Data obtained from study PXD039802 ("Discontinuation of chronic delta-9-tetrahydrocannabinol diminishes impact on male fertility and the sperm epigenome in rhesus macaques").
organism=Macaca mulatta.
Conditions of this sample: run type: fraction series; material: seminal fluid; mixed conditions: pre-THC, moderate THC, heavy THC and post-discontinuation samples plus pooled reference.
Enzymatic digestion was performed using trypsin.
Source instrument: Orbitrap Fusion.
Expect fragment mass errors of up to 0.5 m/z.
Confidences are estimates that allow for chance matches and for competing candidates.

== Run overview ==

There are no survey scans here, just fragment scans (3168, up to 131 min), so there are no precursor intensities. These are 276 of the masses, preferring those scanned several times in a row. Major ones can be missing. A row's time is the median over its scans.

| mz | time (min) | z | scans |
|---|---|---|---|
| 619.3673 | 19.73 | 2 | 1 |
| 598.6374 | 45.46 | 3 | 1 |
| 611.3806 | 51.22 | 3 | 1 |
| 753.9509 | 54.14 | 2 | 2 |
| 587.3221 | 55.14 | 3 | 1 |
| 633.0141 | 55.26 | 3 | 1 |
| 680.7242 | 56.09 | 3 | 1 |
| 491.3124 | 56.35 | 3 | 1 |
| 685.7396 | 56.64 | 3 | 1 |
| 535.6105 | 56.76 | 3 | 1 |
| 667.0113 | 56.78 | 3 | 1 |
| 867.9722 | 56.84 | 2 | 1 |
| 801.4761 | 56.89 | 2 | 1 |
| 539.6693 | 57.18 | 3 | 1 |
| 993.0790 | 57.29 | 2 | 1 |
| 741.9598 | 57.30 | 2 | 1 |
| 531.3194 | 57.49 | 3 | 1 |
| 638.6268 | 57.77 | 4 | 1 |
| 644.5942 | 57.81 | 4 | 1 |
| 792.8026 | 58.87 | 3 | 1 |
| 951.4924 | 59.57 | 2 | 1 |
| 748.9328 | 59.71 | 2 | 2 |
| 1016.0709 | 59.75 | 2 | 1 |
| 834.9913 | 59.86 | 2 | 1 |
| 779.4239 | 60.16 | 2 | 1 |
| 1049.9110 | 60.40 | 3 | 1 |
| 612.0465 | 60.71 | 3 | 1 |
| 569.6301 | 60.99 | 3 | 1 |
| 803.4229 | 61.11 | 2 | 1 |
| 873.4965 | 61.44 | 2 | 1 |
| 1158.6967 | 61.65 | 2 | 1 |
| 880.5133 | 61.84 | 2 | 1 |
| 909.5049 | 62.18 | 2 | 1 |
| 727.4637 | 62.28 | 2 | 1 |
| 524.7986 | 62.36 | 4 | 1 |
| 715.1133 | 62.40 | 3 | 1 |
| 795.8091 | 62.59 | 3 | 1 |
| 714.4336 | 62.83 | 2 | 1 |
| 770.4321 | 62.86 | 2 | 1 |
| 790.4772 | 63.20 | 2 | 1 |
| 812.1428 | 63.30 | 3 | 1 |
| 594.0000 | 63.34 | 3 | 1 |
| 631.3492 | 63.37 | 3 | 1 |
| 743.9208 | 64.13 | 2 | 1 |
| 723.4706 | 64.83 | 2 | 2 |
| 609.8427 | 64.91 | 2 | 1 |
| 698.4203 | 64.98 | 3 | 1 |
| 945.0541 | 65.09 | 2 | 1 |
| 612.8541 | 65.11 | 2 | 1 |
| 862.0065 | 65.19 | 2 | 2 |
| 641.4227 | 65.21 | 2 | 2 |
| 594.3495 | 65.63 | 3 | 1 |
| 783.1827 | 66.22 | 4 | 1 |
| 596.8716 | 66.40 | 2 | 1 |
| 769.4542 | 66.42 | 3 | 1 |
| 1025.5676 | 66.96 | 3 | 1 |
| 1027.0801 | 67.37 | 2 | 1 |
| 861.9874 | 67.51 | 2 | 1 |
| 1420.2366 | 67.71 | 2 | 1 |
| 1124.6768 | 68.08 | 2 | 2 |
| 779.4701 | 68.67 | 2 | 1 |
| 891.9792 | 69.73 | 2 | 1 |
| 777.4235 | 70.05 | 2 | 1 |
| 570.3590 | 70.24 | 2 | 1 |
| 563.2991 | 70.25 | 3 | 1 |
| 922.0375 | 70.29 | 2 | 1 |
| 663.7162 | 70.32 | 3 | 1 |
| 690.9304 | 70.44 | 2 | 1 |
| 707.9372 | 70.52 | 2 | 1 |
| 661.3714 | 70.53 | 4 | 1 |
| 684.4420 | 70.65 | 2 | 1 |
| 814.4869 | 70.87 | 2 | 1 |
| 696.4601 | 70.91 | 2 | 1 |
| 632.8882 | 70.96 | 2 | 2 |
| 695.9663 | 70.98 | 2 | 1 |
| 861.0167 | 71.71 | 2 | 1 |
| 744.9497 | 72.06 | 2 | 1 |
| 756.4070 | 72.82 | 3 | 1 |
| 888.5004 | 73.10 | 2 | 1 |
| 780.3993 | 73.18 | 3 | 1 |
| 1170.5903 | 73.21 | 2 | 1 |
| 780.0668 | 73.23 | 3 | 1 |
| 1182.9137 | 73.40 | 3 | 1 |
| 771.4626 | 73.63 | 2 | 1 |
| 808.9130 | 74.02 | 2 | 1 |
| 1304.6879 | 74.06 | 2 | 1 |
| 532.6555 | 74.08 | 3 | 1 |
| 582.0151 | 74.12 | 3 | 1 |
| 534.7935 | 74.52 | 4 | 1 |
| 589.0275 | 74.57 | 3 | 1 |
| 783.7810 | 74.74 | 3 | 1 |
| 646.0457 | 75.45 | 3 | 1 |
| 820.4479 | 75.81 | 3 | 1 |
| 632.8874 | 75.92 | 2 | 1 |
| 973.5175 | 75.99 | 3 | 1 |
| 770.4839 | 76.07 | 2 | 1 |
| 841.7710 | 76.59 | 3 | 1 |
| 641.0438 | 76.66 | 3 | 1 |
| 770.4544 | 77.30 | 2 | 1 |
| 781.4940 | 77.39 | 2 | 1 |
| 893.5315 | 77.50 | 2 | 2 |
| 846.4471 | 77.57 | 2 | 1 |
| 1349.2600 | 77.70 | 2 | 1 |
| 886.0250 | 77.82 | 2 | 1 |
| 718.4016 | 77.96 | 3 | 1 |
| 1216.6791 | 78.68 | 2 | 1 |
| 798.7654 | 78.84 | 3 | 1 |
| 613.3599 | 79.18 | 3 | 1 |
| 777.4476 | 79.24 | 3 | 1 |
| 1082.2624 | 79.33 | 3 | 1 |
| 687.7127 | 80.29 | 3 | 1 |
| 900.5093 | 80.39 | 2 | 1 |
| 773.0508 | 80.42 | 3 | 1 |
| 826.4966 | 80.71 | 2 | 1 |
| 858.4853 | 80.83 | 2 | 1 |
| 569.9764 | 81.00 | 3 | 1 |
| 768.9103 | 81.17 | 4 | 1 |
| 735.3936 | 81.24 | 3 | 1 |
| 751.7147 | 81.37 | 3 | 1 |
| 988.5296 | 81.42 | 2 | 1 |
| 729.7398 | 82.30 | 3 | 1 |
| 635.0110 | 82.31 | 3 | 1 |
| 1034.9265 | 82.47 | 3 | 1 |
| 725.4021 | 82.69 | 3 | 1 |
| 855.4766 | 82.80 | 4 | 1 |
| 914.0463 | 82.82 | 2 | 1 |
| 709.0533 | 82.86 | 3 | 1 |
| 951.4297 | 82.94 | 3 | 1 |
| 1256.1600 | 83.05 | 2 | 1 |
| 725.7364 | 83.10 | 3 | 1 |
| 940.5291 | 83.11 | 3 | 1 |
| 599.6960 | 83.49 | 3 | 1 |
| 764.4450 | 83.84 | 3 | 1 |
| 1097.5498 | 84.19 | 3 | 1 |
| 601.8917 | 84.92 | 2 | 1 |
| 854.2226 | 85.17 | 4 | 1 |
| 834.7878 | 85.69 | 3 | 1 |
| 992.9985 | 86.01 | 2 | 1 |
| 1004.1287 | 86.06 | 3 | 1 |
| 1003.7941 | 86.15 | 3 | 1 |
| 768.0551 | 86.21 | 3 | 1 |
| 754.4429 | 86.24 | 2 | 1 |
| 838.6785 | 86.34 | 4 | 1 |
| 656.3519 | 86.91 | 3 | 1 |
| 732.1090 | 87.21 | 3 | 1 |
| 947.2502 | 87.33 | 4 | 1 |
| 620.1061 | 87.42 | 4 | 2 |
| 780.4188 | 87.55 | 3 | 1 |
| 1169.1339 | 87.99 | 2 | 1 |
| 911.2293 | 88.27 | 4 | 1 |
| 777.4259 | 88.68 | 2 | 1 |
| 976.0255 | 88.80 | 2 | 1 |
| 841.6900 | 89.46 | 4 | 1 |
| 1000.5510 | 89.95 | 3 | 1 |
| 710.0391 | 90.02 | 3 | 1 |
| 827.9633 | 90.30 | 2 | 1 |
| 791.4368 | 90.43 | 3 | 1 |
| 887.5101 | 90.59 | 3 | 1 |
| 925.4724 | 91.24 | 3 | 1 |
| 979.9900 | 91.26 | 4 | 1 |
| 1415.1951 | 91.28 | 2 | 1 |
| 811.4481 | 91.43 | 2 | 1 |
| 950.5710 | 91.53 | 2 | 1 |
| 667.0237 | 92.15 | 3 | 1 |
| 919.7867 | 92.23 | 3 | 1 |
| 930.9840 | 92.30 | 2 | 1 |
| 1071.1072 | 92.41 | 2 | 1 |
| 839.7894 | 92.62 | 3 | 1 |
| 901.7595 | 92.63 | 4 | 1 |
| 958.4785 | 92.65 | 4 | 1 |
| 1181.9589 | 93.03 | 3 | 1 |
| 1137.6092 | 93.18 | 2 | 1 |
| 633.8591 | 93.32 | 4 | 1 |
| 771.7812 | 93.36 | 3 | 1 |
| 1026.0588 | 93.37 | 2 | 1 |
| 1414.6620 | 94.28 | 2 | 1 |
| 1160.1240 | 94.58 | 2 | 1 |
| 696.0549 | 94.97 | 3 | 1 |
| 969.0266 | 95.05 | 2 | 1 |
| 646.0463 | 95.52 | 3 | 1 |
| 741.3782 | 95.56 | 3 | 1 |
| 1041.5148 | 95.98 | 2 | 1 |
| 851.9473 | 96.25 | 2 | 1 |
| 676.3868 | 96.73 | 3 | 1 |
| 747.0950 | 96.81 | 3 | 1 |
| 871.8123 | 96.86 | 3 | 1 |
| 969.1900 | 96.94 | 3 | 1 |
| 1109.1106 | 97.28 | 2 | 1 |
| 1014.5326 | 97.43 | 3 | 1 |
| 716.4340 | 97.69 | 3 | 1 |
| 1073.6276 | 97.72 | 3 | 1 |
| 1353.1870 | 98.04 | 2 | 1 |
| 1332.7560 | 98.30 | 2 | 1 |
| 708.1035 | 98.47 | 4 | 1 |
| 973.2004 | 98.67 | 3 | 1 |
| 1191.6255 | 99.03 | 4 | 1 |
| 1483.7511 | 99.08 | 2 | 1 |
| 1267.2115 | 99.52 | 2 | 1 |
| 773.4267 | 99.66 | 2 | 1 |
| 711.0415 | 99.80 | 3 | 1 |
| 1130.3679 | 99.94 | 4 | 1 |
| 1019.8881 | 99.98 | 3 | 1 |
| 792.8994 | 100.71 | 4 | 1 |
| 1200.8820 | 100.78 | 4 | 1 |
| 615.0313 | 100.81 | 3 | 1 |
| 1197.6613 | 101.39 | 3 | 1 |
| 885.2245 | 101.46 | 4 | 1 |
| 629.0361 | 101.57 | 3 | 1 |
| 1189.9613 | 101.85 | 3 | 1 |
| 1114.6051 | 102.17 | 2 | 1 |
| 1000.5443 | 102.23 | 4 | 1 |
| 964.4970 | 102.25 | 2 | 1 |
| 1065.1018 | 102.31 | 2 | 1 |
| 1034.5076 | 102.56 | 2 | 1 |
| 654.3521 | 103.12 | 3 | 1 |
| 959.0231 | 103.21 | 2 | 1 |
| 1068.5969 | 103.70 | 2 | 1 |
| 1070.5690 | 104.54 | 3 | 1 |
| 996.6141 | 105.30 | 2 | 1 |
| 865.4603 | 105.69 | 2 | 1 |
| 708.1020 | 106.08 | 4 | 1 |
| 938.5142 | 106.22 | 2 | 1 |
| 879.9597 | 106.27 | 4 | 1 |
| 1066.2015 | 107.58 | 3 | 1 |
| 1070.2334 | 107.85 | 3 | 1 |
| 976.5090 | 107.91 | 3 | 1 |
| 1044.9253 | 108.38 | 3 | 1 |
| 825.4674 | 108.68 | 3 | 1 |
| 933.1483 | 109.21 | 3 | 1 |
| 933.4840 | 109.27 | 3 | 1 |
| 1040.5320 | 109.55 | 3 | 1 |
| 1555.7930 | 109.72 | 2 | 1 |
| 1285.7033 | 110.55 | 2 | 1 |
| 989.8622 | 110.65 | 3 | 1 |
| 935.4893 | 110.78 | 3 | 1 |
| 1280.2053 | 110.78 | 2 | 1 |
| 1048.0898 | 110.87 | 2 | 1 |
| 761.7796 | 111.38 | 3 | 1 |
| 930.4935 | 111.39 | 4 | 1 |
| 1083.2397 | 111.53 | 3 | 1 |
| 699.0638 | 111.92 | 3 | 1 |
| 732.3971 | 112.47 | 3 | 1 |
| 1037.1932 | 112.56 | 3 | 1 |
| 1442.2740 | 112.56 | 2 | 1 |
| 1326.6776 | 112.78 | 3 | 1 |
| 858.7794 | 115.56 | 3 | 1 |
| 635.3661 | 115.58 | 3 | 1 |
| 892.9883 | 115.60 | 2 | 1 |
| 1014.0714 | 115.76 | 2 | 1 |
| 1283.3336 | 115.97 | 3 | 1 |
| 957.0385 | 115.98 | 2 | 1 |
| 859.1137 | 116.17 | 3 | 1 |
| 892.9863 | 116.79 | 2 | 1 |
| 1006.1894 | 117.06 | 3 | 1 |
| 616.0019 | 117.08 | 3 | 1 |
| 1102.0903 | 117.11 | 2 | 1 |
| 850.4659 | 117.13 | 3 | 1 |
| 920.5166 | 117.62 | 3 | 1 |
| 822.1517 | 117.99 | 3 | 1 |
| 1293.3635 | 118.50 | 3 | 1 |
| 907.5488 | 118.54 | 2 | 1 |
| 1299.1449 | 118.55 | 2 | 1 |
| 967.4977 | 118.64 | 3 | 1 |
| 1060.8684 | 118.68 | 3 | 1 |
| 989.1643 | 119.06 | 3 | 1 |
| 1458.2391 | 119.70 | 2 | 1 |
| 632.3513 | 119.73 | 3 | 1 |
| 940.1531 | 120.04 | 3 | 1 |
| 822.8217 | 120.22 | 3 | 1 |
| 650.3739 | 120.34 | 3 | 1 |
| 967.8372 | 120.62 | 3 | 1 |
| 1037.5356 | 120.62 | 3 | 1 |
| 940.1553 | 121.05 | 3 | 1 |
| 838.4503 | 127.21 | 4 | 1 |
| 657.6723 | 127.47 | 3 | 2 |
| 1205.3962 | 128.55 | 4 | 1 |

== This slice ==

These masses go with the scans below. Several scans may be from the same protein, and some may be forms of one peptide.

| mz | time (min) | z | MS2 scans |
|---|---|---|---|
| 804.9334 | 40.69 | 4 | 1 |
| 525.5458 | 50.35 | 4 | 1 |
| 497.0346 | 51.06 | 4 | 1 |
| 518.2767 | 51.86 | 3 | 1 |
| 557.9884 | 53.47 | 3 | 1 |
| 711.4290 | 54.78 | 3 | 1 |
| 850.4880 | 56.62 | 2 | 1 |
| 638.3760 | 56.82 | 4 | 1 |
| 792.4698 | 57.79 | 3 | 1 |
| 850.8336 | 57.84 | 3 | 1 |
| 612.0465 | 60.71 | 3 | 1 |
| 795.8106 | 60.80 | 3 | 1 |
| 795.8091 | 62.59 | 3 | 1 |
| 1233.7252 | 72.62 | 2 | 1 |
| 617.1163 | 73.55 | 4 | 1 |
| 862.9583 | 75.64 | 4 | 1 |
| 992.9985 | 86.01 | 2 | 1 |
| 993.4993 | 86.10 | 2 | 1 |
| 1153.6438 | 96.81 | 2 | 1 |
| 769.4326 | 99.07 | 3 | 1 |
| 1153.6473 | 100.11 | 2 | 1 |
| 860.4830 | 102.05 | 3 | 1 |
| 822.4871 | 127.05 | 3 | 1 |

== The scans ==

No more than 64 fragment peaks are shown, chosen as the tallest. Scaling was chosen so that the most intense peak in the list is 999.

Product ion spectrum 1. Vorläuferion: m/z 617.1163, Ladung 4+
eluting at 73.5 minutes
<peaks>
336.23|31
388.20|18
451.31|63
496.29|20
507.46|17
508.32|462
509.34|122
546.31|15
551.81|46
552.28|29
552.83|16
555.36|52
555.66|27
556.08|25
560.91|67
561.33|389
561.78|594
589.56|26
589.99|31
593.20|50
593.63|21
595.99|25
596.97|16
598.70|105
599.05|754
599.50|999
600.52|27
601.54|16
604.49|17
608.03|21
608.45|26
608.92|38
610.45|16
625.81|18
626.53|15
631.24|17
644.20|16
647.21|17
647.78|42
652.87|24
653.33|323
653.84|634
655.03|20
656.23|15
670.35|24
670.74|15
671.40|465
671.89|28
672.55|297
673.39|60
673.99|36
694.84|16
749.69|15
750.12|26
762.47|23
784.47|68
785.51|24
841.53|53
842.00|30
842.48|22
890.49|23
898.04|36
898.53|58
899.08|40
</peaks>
Ions assigned:
451.31 y1
508.32 y2
509.34 y2 M+1
653.33 y3-H2O
671.40 y3
762.47 b5
784.47 y4
785.51 y4 M+1
841.53 b10(2+)
890.49 b6
898.04 b11(2+)
Best candidate: [+304.2071]-GSISIQTEEK[+304.2071]IYGK[+304.2071] [99%]
Source protein: Semenogelin-2 (SEMG2, Q95196)

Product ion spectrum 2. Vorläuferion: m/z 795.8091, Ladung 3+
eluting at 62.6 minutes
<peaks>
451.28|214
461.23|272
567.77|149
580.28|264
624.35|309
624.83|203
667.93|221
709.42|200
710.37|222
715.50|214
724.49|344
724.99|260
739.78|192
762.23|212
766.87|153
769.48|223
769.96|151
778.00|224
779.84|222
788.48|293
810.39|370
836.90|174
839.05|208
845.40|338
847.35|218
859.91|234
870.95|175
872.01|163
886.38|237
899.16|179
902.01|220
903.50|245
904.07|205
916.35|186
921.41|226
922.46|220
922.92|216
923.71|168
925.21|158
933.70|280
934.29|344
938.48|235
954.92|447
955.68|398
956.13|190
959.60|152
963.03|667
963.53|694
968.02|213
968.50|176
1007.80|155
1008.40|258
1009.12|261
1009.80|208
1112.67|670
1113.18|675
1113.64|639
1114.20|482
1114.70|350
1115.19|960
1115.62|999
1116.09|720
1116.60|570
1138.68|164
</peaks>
Ions assigned:
451.28 y1
461.23 b2
567.77 b6(2+)
580.28 y2
624.35 b7(2+)
667.93 b8(2+)
709.42 y3
724.49 b9(2+)
788.48 b10(2+)
810.39 y4
839.05 b11(2+)
903.50 b12(2+)
921.41 y5-NH3
938.48 y5
963.53 y12(2+)
968.02 b13(2+)
1138.68 y7
Best candidate: [+304.2071]-GVPK[+304.2071]GSISIQTEEK[+304.2071] [99%]
Source protein: Semenogelin-2 (SEMG2, Q95196)

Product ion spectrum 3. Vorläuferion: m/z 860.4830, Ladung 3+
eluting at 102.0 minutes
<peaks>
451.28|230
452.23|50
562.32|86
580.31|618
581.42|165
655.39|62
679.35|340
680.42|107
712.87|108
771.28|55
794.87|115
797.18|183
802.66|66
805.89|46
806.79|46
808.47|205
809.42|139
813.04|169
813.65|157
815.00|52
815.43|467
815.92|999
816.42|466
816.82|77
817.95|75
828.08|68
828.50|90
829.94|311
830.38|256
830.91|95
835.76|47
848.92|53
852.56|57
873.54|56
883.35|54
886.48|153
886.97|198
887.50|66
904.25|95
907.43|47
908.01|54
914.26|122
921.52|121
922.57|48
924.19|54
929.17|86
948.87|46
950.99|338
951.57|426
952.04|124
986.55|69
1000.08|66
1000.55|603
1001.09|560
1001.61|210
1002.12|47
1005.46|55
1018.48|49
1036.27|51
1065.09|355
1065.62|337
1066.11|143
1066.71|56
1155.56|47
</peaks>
Ions assigned:
451.28 y1
452.23 y1 M+1
562.32 y2-H2O
580.31 y2
581.42 y2 M+1
655.39 b9(2+)
679.35 y3
680.42 y3 M+1
712.87 b10(2+)
794.87 b11(2+)
808.47 y4
829.94 b12(2+)
886.97 b13(2+)
921.52 y5
922.57 y5 M+1
950.99 b14(2+)
986.55 b6
1000.55 b15(2+)
1005.46 y15(2+)
1065.09 b16(2+)
1155.56 y7
Best candidate: [+304.2071]-QHFPATPLLDYALEVEK[+304.2071] [99%]
Source protein: ATP-citrate synthase (ACLY, A0A1D5QVG7)

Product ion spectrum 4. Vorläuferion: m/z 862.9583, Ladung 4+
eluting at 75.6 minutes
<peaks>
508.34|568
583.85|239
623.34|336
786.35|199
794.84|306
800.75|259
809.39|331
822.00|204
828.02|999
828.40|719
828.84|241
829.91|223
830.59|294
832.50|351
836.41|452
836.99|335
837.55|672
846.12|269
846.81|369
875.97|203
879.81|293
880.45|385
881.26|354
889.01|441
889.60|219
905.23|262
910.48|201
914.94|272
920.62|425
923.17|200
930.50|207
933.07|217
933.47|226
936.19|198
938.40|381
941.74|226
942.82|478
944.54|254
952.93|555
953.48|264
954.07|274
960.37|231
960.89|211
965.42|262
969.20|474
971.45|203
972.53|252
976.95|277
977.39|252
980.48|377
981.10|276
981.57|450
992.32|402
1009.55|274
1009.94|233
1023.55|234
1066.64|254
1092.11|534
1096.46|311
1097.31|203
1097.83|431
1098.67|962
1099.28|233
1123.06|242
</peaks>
Ions assigned:
508.34 y2
583.85 b5(2+)
623.34 y3
809.39 y4
836.41 y12(2+)
837.55 b17(3+)
889.01 b10(2+)
938.40 y5
952.93 b12(2+)
1066.64 y6
1123.06 b15(2+)
Best candidate: [+304.2071]-K[+304.2071]TQTVC[+57.0215]SFTDGALVQHQEWDGK[+304.2071] with an M+1 precursor [99%]
Source protein: Fatty acid binding protein 5 (FABP5, F6YIY5)

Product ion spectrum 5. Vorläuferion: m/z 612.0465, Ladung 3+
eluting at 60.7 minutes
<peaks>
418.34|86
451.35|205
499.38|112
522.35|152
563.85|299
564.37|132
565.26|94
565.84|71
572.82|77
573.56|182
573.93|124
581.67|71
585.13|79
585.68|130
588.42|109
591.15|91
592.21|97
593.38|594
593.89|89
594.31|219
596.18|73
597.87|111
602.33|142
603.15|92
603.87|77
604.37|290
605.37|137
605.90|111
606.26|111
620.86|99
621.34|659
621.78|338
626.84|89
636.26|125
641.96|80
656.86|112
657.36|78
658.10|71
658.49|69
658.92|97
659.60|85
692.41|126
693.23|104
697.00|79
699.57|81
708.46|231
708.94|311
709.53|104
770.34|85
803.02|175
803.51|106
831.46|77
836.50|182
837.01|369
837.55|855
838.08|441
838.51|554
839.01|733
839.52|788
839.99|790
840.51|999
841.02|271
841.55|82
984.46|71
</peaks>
Ions assigned:
418.34 b1
451.35 y1
499.38 b3(2+)
522.35 y2
563.85 b4(2+)
593.38 y3
621.34 b5(2+)
656.86 b6(2+)
692.41 b7(2+)
708.46 y4
708.94 y7(2+)
837.55 y5
984.46 y6
Best candidate: [+304.2071]-IK[+304.2071]FEDAAK[+304.2071] [99%]
Source protein: Integrase catalytic domain-containing protein (A0A5F8ACU9)

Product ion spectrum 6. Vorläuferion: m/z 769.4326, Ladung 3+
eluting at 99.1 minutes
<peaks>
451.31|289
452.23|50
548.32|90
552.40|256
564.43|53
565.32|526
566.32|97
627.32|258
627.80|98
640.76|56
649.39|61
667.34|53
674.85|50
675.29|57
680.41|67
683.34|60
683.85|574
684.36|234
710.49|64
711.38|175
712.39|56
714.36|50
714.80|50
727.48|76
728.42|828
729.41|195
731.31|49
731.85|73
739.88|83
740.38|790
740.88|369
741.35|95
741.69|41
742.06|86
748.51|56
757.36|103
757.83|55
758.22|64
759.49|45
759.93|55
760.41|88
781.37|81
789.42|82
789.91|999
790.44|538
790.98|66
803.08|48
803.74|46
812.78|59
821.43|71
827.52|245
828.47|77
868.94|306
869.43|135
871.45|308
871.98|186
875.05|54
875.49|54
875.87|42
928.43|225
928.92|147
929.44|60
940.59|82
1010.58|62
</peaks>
Ions assigned:
451.31 y1
452.23 y1 M+1
548.32 y2-NH3
565.32 y2
566.32 y2 M+1
627.32 b8(2+)
680.41 b3
683.85 b9(2+)
711.38 y3-NH3
712.39 y3-NH3 M+1
728.42 y3
729.41 y3 M+1
740.38 b10(2+)
781.37 b4
789.91 b11(2+)
827.52 y4
828.47 y4 M+1
871.45 b12(2+)
928.43 b13(2+)
940.59 y5
1010.58 b6
Best candidate: [+304.2071]-DIFTTQNELLVYNK[+304.2071] [99%]
Source protein: Semenogelin-2 (SEMG2, Q95196)

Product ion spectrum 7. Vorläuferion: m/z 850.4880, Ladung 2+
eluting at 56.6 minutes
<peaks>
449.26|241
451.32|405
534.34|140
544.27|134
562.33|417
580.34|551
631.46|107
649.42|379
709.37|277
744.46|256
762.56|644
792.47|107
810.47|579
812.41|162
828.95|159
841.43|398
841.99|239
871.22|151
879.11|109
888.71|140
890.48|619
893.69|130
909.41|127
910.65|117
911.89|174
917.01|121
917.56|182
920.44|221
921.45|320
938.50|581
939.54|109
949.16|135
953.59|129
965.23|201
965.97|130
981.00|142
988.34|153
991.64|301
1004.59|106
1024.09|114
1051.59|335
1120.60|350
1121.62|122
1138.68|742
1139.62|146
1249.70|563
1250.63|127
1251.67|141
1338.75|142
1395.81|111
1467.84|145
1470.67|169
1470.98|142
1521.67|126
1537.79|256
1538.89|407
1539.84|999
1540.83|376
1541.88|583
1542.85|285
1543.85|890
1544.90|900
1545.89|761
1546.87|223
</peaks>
Relative to scan 2, the neutral mass is about 685.44 Da lighter. Recurring here: that scan's y1, y2, y3, y4, y5 and y7.
Ions assigned:
449.26 b2
451.32 y1
534.34 a3
544.27 b3-H2O
562.33 b3
580.34 y2
631.46 b4-H2O
649.42 b4
709.37 y3
744.46 b5-H2O
762.56 b5
792.47 y4-H2O
810.47 y4
841.43 p-H2O(2+)
890.48 b6
938.50 y5
939.54 y5 M+1
991.64 b7
1051.59 y6
1120.60 b8
1138.68 y7
1139.62 y7 M+1
1249.70 b9
1250.63 b9 M+1
1251.67 y8
1338.75 y9
Best candidate: [+304.2071]-GSISIQTEEK[+304.2071] [99%]
Source protein: Semenogelin-2 (SEMG2, Q95196)

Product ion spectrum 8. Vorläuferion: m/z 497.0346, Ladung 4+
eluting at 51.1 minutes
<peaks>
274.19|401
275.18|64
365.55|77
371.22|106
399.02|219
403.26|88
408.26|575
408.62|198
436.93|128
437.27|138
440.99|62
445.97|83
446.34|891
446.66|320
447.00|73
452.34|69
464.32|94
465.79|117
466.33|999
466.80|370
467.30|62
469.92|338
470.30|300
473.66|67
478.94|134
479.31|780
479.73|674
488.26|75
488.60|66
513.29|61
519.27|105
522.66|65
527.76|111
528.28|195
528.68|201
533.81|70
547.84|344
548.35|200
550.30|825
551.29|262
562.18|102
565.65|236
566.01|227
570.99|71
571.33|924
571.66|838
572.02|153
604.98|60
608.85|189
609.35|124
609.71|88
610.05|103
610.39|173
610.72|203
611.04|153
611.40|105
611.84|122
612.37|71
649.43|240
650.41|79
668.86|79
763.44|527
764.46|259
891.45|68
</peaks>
Ions assigned:
274.19 y2
403.26 y3
408.26 b5(3+)
446.34 y7(2+)
466.33 b3(2+)
479.31 b7(3+)
527.76 y8(2+)
547.84 b4(2+)
550.30 y4
551.29 y4 M+1
571.66 b9(3+)
649.43 y5
650.41 y5 M+1
668.86 b6(2+)
763.44 y6
764.46 y6 M+1
891.45 y7
Best candidate: [+304.2071]-K[+304.2071]GHYQNVFEVR [99%]
Source protein: Semenogelin-2 (SEMG2, Q95196)

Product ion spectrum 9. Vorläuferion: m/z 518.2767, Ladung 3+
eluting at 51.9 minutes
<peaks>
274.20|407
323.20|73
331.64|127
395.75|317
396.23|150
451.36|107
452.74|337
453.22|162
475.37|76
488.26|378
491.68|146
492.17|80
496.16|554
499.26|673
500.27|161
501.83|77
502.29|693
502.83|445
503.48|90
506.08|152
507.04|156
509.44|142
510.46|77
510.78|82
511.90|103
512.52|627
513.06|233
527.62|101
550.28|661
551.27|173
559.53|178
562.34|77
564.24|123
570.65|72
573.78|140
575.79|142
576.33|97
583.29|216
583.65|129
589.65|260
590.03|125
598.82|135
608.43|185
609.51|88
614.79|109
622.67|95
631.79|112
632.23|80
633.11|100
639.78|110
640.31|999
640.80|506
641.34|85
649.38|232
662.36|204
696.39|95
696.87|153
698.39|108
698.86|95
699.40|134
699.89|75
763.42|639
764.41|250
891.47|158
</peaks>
Compared with scan 8, this peptide measures about 432.30 Da lighter. The peaks in common include scan 8's y2, y4, y5, y6 and y7. Shifted by that mass, divided by the ion's charge: that scan's b4(2+) to 331.64 (b3(2+) here), b6(2+) to 452.74 (b5(2+) here).
Ions assigned:
274.20 y2
331.64 b3(2+)
395.75 b4(2+)
452.74 b5(2+)
499.26 b2
500.27 b2 M+1
502.29 b6(2+)
512.52 p-H2O(3+)
550.28 y4
551.27 y4 M+1
575.79 b7(2+)
640.31 b8(2+)
649.38 y5
662.36 b3
763.42 y6
764.41 y6 M+1
891.47 y7
Best candidate: [+304.2071]-GHYQNVFEVR [99%]
Source protein: Semenogelin-2 (SEMG2, Q95196)

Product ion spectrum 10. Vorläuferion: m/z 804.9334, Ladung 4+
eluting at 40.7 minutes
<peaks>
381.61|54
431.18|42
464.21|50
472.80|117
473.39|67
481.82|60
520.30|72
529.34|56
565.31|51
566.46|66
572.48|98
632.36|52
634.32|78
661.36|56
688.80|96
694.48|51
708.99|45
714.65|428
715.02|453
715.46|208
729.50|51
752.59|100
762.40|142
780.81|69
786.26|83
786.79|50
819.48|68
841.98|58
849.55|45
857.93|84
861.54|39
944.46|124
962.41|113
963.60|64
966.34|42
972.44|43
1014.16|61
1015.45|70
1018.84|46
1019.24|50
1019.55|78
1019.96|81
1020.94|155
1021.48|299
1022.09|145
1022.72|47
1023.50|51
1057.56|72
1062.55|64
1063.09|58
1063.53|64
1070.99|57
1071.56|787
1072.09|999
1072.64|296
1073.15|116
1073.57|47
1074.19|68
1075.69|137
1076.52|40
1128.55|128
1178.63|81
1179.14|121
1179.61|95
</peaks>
Ions assigned:
520.30 b2
565.31 y2
634.32 b3
715.02 y13(3+)
762.40 b4
786.26 y15(3+)
857.93 y9(2+)
861.54 b5
944.46 b6-H2O
962.41 b6
963.60 b6 M+1
1057.56 b7-H2O
1071.56 y13(2+)
1075.69 b7
1076.52 b7 M+1
1128.55 y14(2+)
1178.63 y15(2+)
Best candidate: [+304.2071]-SQNQVTIPSQDQEHGHK[+304.2071]ENK[+304.2071] [99%]
Source protein: Semenogelin-2 (SEMG2, Q95196)

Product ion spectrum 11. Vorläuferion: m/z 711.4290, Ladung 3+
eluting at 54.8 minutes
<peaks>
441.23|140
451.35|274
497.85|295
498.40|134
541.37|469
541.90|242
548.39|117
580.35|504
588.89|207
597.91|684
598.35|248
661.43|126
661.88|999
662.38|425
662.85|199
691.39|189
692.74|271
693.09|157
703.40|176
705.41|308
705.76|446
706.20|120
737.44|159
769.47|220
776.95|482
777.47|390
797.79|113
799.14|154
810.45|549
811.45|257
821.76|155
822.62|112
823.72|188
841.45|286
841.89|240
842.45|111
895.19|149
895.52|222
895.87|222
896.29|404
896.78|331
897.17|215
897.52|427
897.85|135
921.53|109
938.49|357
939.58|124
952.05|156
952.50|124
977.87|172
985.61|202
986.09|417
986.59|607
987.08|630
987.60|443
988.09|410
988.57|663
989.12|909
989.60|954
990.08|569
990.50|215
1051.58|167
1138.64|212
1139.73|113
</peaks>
Compared with scan 2, the neutral mass is about 253.14 Da lighter. Recurring here: scan 2's y1, y2, y4, y5 and y7. Moved by the same mass, divided by the ion's charge: that scan's b6(2+) to 441.23 (b3(2+) here), b7(2+) to 497.85 (b4(2+) here), b8(2+) to 541.37 (b5(2+) here), b9(2+) to 597.91 (b6(2+) here), b10(2+) to 661.88 (b7(2+) here).
Ions assigned:
441.23 b3(2+)
451.35 y1
497.85 b4(2+)
541.37 b5(2+)
580.35 y2
597.91 b6(2+)
661.88 b7(2+)
691.39 y3-H2O
705.76 p-H2O(3+)
737.44 b1
776.95 b9(2+)
810.45 y4
811.45 y4 M+1
841.45 b10(2+)
938.49 y5
939.58 y5 M+1
1051.58 y6
1138.64 y7
1139.73 y7 M+1
Best candidate: [+304.2071]-K[+304.2071]GSISIQTEEK[+304.2071] [99%]
Source protein: Semenogelin-2 (SEMG2, Q95196)

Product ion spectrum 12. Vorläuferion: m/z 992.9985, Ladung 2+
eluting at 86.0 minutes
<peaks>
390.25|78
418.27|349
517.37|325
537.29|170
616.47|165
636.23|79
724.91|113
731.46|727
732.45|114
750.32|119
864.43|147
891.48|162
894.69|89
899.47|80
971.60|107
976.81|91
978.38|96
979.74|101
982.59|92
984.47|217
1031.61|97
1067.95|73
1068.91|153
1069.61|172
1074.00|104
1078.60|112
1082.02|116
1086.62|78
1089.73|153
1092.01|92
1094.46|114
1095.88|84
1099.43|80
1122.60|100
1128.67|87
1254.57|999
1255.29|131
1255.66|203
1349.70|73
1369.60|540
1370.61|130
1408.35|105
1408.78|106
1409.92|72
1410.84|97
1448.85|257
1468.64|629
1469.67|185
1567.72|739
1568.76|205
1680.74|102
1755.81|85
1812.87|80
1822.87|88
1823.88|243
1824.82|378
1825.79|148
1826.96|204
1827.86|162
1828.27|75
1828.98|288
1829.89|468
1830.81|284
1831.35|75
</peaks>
Ions assigned:
390.25 a1
418.27 b1
517.37 b2
537.29 y4
616.47 b3
636.23 y5
731.46 b4
732.45 b4 M+1
750.32 y6
864.43 y7
891.48 b5
978.38 y8-NH3
1094.46 y9
1254.57 y10
1349.70 b9
1369.60 y11
1370.61 y11 M+1
1448.85 b10
1468.64 y12
1469.67 y12 M+1
1567.72 y13
1568.76 y13 M+1
Best candidate: [+304.2071]-LVVDC[+57.0215]VMNNVTC[+57.0215]TR [99%]
Source protein: Fatty acid binding protein 5 (FABP5, F6YIY5)

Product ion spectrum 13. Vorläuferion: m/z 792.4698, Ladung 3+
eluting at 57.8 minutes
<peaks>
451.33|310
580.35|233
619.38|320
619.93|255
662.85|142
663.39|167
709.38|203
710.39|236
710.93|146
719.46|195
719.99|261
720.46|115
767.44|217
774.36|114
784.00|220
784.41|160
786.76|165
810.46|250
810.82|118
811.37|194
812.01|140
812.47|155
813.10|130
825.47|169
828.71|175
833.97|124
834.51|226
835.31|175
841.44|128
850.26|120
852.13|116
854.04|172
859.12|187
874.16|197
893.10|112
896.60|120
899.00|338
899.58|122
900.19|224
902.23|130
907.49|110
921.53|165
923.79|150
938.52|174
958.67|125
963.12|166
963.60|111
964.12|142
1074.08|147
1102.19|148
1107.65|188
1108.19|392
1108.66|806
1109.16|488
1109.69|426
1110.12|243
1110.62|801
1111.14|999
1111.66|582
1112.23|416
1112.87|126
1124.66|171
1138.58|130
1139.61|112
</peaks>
Compared with scan 11, this peptide measures about 243.12 Da heavier. The peaks in common include that scan's y1, y2, y4, y5 and y7. Shifted by that mass, divided by the ion's charge: scan 11's b4(2+) to 619.38 (b7(2+) here), b5(2+) to 662.85 (b8(2+) here), b6(2+) to 719.46 (b9(2+) here), b9(2+) to 899.00 (b12(2+) here), b10(2+) to 963.12 (b13(2+) here).
Ions assigned:
451.33 y1
580.35 y2
619.38 b7(2+)
662.85 b8(2+)
709.38 y3
719.46 b9(2+)
786.76 p-H2O(3+)
810.46 y4
833.97 b11(2+)
899.00 b12(2+)
921.53 y5-NH3
938.52 y5
963.12 b13(2+)
1107.65 b6-NH3
1124.66 b6
1138.58 y7
1139.61 y7 M+1
Best candidate: [+304.2071]-GVSK[+304.2071]GSISIQTEEK[+304.2071] [99%]
Source protein: Semenogelin-2 (SEMG2, Q95196)

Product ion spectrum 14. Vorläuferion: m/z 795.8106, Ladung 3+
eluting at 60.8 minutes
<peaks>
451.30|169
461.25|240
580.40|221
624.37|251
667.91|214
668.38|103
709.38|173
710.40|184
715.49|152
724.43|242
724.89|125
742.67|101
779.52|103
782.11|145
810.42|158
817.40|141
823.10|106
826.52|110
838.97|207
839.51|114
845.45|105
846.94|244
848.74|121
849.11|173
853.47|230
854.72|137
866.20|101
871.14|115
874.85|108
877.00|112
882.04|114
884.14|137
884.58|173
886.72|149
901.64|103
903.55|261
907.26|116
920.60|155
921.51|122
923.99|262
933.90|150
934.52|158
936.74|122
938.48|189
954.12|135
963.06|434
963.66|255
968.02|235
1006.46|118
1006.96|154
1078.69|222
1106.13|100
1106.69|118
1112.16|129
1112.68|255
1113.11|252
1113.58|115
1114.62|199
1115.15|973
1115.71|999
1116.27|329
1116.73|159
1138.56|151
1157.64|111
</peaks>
Same precursor as scan 2, but 2 min earlier. Recurring here: that scan's b13(2+), y1, y2, y3, y4, y5, y7 and y12(2+).
Ions assigned:
451.30 y1
461.25 b2
580.40 y2
624.37 b7(2+)
667.91 b8(2+)
709.38 y3
724.43 b9(2+)
810.42 y4
838.97 b11(2+)
903.55 b12(2+)
938.48 y5
963.06 y12(2+)
968.02 b13(2+)
1138.56 y7
Best candidate: [+304.2071]-GVPK[+304.2071]GSISIQTEEK[+304.2071] [99%]
Source protein: Semenogelin-2 (SEMG2, Q95196)

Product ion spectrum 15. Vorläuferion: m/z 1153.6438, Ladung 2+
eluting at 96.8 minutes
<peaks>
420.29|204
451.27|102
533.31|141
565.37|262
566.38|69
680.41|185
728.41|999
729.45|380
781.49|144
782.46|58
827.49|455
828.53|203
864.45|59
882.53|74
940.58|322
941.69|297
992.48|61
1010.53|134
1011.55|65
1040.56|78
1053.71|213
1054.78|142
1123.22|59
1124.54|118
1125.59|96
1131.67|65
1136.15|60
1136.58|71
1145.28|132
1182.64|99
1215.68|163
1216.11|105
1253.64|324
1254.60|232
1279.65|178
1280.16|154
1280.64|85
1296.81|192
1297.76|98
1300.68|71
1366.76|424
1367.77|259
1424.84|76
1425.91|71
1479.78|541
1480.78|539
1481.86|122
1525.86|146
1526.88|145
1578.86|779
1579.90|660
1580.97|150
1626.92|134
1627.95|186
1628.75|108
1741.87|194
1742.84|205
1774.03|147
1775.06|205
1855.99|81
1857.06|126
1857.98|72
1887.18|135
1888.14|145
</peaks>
Same neutral mass as scan 6, at another charge, but 2 min earlier. The peaks in common include scan 6's b3, b4, b6, y1, y2, y3, y4 and y5.
Ions assigned:
420.29 b1
451.27 y1
533.31 b2
565.37 y2
566.38 y2 M+1
680.41 b3
728.41 y3
729.45 y3 M+1
781.49 b4
782.46 b4 M+1
827.49 y4
828.53 y4 M+1
864.45 b5-H2O
882.53 b5
940.58 y5
992.48 b6-H2O
1010.53 b6
1011.55 b6 M+1
1053.71 y6
1054.78 y6 M+1
1124.54 b7
1125.59 b7 M+1
1182.64 y7
1253.64 b8
1254.60 b8 M+1
1279.65 y8-NH3
1296.81 y8
1297.76 y8 M+1
1366.76 b9
1367.77 b9 M+1
1424.84 y9
1425.91 y9 M+1
1479.78 b10
1480.78 b10 M+1
1525.86 y10
1526.88 y10 M+1
1578.86 b11
1579.90 b11 M+1
1626.92 y11
1741.87 b12
1742.84 b12 M+1
1774.03 y12
1855.99 b13
1887.18 y13
1888.14 y13 M+1
Best candidate: [+304.2071]-DIFTTQNELLVYNK[+304.2071] [99%]
Source protein: Semenogelin-2 (SEMG2, Q95196)

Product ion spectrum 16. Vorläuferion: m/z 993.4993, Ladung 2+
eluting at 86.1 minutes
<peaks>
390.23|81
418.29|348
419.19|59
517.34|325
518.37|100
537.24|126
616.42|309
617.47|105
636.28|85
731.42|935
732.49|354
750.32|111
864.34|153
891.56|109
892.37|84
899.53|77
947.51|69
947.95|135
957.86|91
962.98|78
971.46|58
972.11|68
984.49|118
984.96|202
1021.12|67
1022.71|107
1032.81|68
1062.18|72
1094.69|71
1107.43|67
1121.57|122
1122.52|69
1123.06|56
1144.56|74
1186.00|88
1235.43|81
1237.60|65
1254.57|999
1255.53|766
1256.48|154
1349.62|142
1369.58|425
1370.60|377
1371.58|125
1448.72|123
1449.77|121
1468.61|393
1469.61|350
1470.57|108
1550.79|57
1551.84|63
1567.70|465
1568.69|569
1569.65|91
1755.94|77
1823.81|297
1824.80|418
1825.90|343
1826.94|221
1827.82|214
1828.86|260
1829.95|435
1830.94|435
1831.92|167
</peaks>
Ions assigned:
390.23 a1
418.29 b1
517.34 b2
518.37 b2 M+1
537.24 y4
616.42 b3
617.47 b3 M+1
636.28 y5
731.42 b4
732.49 b4 M+1
750.32 y6
864.34 y7
891.56 b5
984.96 p-NH3(2+)
1094.69 y9
1121.57 b7
1122.52 b7 M+1
1237.60 y10-NH3
1254.57 y10
1255.53 y10 M+1
1349.62 b9
1369.58 y11
1370.60 y11 M+1
1448.72 b10
1449.77 b10 M+1
1468.61 y12
1469.61 y12 M+1
1550.79 y13-NH3
1551.84 y13-NH3 M+1
1567.70 y13
Best candidate: [+304.2071]-LVVDC[+57.0215]VMNNVTC[+57.0215]TR with an M+1 precursor [99%]
Source protein: Fatty acid binding protein 5 (FABP5, F6YIY5)

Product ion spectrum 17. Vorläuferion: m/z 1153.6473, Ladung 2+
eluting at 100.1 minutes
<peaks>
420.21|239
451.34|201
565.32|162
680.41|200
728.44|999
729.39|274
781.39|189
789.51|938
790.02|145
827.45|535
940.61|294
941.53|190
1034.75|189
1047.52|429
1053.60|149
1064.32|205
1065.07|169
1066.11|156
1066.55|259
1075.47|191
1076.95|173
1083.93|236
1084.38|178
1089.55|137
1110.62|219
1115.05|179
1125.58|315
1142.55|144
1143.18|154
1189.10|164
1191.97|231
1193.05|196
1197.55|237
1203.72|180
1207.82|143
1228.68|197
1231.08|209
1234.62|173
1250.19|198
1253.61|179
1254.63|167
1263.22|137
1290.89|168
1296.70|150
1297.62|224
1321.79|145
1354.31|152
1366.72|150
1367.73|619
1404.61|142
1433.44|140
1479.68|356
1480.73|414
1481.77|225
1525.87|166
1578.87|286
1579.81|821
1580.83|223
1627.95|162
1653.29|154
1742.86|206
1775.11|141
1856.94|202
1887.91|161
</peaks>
Same neutral mass as scan 6, in a different charge state. Recurring here: that scan's b3, b4, y1, y2, y3, y4 and y5.
Ions assigned:
420.21 b1
451.34 y1
565.32 y2
680.41 b3
728.44 y3
729.39 y3 M+1
781.39 b4
827.45 y4
940.61 y5
941.53 y5 M+1
1053.60 y6
1253.61 b8
1254.63 b8 M+1
1296.70 y8
1366.72 b9
1479.68 b10
1525.87 y10
1578.87 b11
Best candidate: [+304.2071]-DIFTTQNELLVYNK[+304.2071] [99%]
Source protein: Semenogelin-2 (SEMG2, Q95196)

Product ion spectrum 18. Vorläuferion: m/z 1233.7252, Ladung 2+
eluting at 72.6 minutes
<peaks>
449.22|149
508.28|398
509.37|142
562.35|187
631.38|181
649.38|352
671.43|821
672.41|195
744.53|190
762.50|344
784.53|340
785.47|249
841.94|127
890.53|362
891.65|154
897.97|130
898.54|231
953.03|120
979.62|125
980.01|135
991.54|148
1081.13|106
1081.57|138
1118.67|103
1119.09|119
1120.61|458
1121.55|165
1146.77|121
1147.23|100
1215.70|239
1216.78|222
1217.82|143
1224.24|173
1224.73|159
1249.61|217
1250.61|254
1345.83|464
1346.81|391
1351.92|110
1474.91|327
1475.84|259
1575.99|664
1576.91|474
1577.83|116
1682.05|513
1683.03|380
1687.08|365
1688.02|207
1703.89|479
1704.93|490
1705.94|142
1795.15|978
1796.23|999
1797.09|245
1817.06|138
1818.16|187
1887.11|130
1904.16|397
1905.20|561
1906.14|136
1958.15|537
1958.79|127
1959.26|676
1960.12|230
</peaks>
Ions assigned:
449.22 b2
508.28 y2
509.37 y2 M+1
562.35 b3
631.38 b4-H2O
649.38 b4
671.43 y3
672.41 y3 M+1
744.53 b5-H2O
762.50 b5
784.53 y4
890.53 b6
891.65 b6 M+1
979.62 b12(2+)
991.54 b7
1120.61 b8
1121.55 b8 M+1
1216.78 y5
1217.82 y5 M+1
1224.24 p-H2O(2+)
1249.61 b9
1345.83 y6
1346.81 y6 M+1
1474.91 y7
1475.84 y7 M+1
1575.99 y8
1576.91 y8 M+1
1682.05 b10
1683.03 b10 M+1
1703.89 y9
1704.93 y9 M+1
1795.15 b11
1796.23 b11 M+1
1817.06 y10
1818.16 y10 M+1
1887.11 y11-NH3
1904.16 y11
1905.20 y11 M+1
1958.15 b12
Best candidate: [+304.2071]-GSISIQTEEK[+304.2071]IYGK[+304.2071] with an M+1 precursor [99%]
Source protein: Semenogelin-2 (SEMG2, Q95196)

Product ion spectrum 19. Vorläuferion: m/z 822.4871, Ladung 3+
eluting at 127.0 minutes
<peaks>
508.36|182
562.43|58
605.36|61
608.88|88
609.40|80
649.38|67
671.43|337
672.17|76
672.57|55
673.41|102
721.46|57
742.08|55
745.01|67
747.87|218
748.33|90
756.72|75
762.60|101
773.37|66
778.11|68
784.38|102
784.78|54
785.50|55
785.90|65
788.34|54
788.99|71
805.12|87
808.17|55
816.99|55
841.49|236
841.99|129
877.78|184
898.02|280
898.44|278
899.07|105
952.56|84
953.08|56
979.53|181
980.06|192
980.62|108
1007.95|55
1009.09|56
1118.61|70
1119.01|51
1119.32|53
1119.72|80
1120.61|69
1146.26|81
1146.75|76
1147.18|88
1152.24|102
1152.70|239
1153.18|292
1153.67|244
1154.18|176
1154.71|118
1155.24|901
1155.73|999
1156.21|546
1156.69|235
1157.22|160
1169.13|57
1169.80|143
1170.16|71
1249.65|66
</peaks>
The same neutral mass as scan 1, at another charge, but 54 min later. The peaks in common include that scan's b5, b10(2+), b11(2+), y2, y3 and y4.
Ions assigned:
508.36 y2
562.43 b3
608.88 y5(2+)
649.38 b4
671.43 y3
673.41 y12(3+) or y6(2+)
762.60 b5
784.38 y4
841.49 b10(2+)
898.02 b11(2+)
952.56 y11(2+)
979.53 b12(2+)
1009.09 y12(2+)
1249.65 b9
Best candidate: [+304.2071]-GSISIQTEEK[+304.2071]IYGK[+304.2071] [99%]
Source protein: Semenogelin-2 (SEMG2, Q95196)

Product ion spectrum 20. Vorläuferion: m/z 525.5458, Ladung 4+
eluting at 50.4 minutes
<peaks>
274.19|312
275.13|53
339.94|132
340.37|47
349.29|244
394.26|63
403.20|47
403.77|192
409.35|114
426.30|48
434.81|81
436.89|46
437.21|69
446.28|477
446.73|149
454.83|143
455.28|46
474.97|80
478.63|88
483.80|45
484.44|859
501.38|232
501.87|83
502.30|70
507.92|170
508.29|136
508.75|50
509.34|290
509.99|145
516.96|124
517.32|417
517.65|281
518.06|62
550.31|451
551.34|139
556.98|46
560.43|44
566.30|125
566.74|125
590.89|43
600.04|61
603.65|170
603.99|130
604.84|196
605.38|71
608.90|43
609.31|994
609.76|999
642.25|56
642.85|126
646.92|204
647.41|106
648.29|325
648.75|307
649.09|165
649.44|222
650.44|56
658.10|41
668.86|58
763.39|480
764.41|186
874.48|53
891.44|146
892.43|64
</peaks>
Against scan 8, the neutral mass is about 114.04 Da heavier. Shared peaks include that scan's y2, y3, y4, y6, y7 and y7(2+). Moved by the same mass, divided by the ion's charge: that scan's b4(2+) to 604.84 (b5(2+) here), b7(3+) to 517.32 (b8(3+) here), b9(3+) to 609.31 (b10(3+) here).
Ions assigned:
274.19 y2
403.20 y3
426.30 b2(2+)
446.28 y7(2+)
454.83 b3(2+)
484.44 b7(3+)
517.32 b8(3+)
550.31 y4
551.34 y4 M+1
604.84 b5(2+)
609.31 b10(3+)
668.86 b6(2+)
763.39 y6
764.41 y6 M+1
874.48 y7-NH3
891.44 y7
892.43 y7 M+1
Best candidate: [+304.2071]-NK[+304.2071]GHYQNVFEVR [99%]
Source protein: Semenogelin-2 (SEMG2, Q95196)

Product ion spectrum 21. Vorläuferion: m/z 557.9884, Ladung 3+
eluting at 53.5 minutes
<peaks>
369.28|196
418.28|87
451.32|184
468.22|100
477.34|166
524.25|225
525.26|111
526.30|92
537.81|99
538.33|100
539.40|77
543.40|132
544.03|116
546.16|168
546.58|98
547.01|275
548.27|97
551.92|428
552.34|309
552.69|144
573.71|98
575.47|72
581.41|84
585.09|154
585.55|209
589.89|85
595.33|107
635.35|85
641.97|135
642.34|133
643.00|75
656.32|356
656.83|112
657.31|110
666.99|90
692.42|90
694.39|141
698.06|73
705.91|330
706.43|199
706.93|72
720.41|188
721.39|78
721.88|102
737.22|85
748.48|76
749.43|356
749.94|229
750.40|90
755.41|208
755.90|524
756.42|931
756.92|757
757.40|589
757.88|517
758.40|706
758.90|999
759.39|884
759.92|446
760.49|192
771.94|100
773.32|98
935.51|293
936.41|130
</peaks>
Ions assigned:
369.28 b3(2+)
418.28 b1
468.22 y9(2+)
524.25 y4
546.58 y10(2+)
551.92 p-H2O(3+)
581.41 b2
595.33 y5
656.32 b9(2+)
694.39 y6
705.91 b10(2+)
720.41 b3-NH3
721.39 b3-NH3 M+1
749.43 b11(2+)
935.51 y9
936.41 y9 M+1
Best candidate: [+304.2071]-LYRPGSVAYVSR [90%]
Source protein: ATP-citrate synthase (ACLY, A0A1D5QVG7)

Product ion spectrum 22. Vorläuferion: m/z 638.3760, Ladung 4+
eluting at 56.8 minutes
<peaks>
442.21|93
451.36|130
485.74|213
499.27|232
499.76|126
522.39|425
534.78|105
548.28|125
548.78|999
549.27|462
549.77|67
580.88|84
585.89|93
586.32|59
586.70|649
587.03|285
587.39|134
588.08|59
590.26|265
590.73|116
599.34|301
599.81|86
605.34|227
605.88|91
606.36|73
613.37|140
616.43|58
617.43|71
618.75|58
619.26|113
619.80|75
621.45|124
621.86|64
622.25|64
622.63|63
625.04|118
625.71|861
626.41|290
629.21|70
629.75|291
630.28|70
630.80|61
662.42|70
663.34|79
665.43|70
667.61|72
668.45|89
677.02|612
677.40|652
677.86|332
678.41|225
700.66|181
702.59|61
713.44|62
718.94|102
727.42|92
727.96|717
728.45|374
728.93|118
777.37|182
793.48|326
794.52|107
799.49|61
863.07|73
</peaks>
Ions assigned:
442.21 b1
451.36 y1
499.27 b7(2+)
522.39 y2
548.78 b8(2+)
599.34 b9(2+)
621.45 y3
663.34 b11(2+)
677.40 y8(2+) or b15(3+)
713.44 b4
727.96 y9(2+)
793.48 y5
794.52 y5 M+1
863.07 y12(2+)
Best candidate: [+304.2071]-HVGDLGNVTAGK[+304.2071]DGVAK[+304.2071] [99%]
Source protein: Superoxide dismutase [Cu-Zn] (SOD1, Q8HXQ0)

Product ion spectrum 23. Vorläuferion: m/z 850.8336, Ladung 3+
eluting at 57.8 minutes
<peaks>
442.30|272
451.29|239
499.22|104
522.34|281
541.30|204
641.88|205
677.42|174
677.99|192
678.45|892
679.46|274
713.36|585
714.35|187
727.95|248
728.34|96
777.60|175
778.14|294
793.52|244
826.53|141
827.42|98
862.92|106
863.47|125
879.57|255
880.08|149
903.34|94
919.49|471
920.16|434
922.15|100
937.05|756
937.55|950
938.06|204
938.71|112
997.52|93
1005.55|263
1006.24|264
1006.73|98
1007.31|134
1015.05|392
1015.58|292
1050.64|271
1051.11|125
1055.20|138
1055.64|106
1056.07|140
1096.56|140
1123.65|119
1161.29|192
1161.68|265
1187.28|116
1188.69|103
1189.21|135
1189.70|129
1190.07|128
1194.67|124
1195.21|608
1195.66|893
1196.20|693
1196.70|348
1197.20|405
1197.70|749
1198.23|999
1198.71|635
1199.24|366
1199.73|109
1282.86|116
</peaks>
The same neutral mass as scan 22, in a different charge state. The peaks in common include scan 22's b1, b4, b7(2+), y1, y2, y5, y9(2+) and y12(2+).
Ions assigned:
442.30 b1
451.29 y1
499.22 b7(2+)
522.34 y2
541.30 b2
641.88 y7(2+)
677.42 y8(2+)
678.45 y4
679.46 y4 M+1
713.36 b4
714.35 b4 M+1
727.95 y9(2+)
777.60 y10(2+)
793.52 y5
826.53 b5
863.47 y12(2+)
879.57 b12(2+)
919.49 y13(2+)
937.05 b13(2+)
997.52 b7
1005.55 y15(2+)
1015.05 b15(2+)
1050.64 b16(2+)
1055.20 y16(2+)
1096.56 b8
1197.70 b9
1282.86 y7
Best candidate: [+304.2071]-HVGDLGNVTAGK[+304.2071]DGVAK[+304.2071] [99%]
Source protein: Superoxide dismutase [Cu-Zn] (SOD1, Q8HXQ0)

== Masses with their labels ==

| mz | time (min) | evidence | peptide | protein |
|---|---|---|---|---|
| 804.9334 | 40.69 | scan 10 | [+304.2071]-SQNQVTIPSQDQEHGHK[+304.2071]ENK[+304.2071] | SEMG2 |
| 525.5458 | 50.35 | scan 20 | [+304.2071]-NK[+304.2071]GHYQNVFEVR | SEMG2 |
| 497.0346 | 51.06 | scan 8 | [+304.2071]-K[+304.2071]GHYQNVFEVR | SEMG2 |
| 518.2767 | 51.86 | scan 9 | [+304.2071]-GHYQNVFEVR | SEMG2 |
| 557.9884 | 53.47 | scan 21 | [+304.2071]-LYRPGSVAYVSR | ACLY |
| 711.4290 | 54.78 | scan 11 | [+304.2071]-K[+304.2071]GSISIQTEEK[+304.2071] | SEMG2 |
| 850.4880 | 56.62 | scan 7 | [+304.2071]-GSISIQTEEK[+304.2071] | SEMG2 |
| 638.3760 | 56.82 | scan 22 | [+304.2071]-HVGDLGNVTAGK[+304.2071]DGVAK[+304.2071] | SOD1 |
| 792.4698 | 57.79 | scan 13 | [+304.2071]-GVSK[+304.2071]GSISIQTEEK[+304.2071] | SEMG2 |
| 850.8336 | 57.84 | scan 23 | [+304.2071]-HVGDLGNVTAGK[+304.2071]DGVAK[+304.2071] | SOD1 |
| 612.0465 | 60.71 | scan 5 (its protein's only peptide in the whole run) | [+304.2071]-IK[+304.2071]FEDAAK[+304.2071] | Integrase catalytic domain-containing protein (A0A5F8ACU9) (rests on one peptide) |
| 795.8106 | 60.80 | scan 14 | [+304.2071]-GVPK[+304.2071]GSISIQTEEK[+304.2071] | SEMG2 |
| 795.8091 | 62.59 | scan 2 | [+304.2071]-GVPK[+304.2071]GSISIQTEEK[+304.2071] | SEMG2 |
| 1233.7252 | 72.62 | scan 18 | [+304.2071]-GSISIQTEEK[+304.2071]IYGK[+304.2071] with an M+1 precursor | SEMG2 |
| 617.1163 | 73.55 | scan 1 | [+304.2071]-GSISIQTEEK[+304.2071]IYGK[+304.2071] | SEMG2 |
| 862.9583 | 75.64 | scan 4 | [+304.2071]-K[+304.2071]TQTVC[+57.0215]SFTDGALVQHQEWDGK[+304.2071] with an M+1 precursor | FABP5 |
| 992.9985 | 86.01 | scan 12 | [+304.2071]-LVVDC[+57.0215]VMNNVTC[+57.0215]TR | FABP5 |
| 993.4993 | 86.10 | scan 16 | [+304.2071]-LVVDC[+57.0215]VMNNVTC[+57.0215]TR with an M+1 precursor | FABP5 |
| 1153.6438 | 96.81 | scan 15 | [+304.2071]-DIFTTQNELLVYNK[+304.2071] | SEMG2 |
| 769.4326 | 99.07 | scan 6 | [+304.2071]-DIFTTQNELLVYNK[+304.2071] | SEMG2 |
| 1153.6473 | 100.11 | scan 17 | [+304.2071]-DIFTTQNELLVYNK[+304.2071] | SEMG2 |
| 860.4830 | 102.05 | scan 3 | [+304.2071]-QHFPATPLLDYALEVEK[+304.2071] | ACLY |
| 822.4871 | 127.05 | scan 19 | [+304.2071]-GSISIQTEEK[+304.2071]IYGK[+304.2071] | SEMG2 |

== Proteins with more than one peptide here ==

- Scans 1, 2, 6, 7, 8, 9, 10, 11, 13, 14, 15, 17, 18, 19 and 20: 10 peptides of Semenogelin-2 (SEMG2, Q95196). These scans cover residues 220-231, 256-269, 312-349 and 492-505 of its 706 residues.
- Scans 3 and 21: 2 peptides of ATP-citrate synthase (ACLY, A0A1D5QVG7). These scans cover residues 705-716 and 1050-1066 of its 1155 residues.
- Scans 4, 12 and 16: 2 peptides of Fatty acid binding protein 5 (FABP5, F6YIY5). These scans cover residues 82-103 and 116-129 of its 135 residues.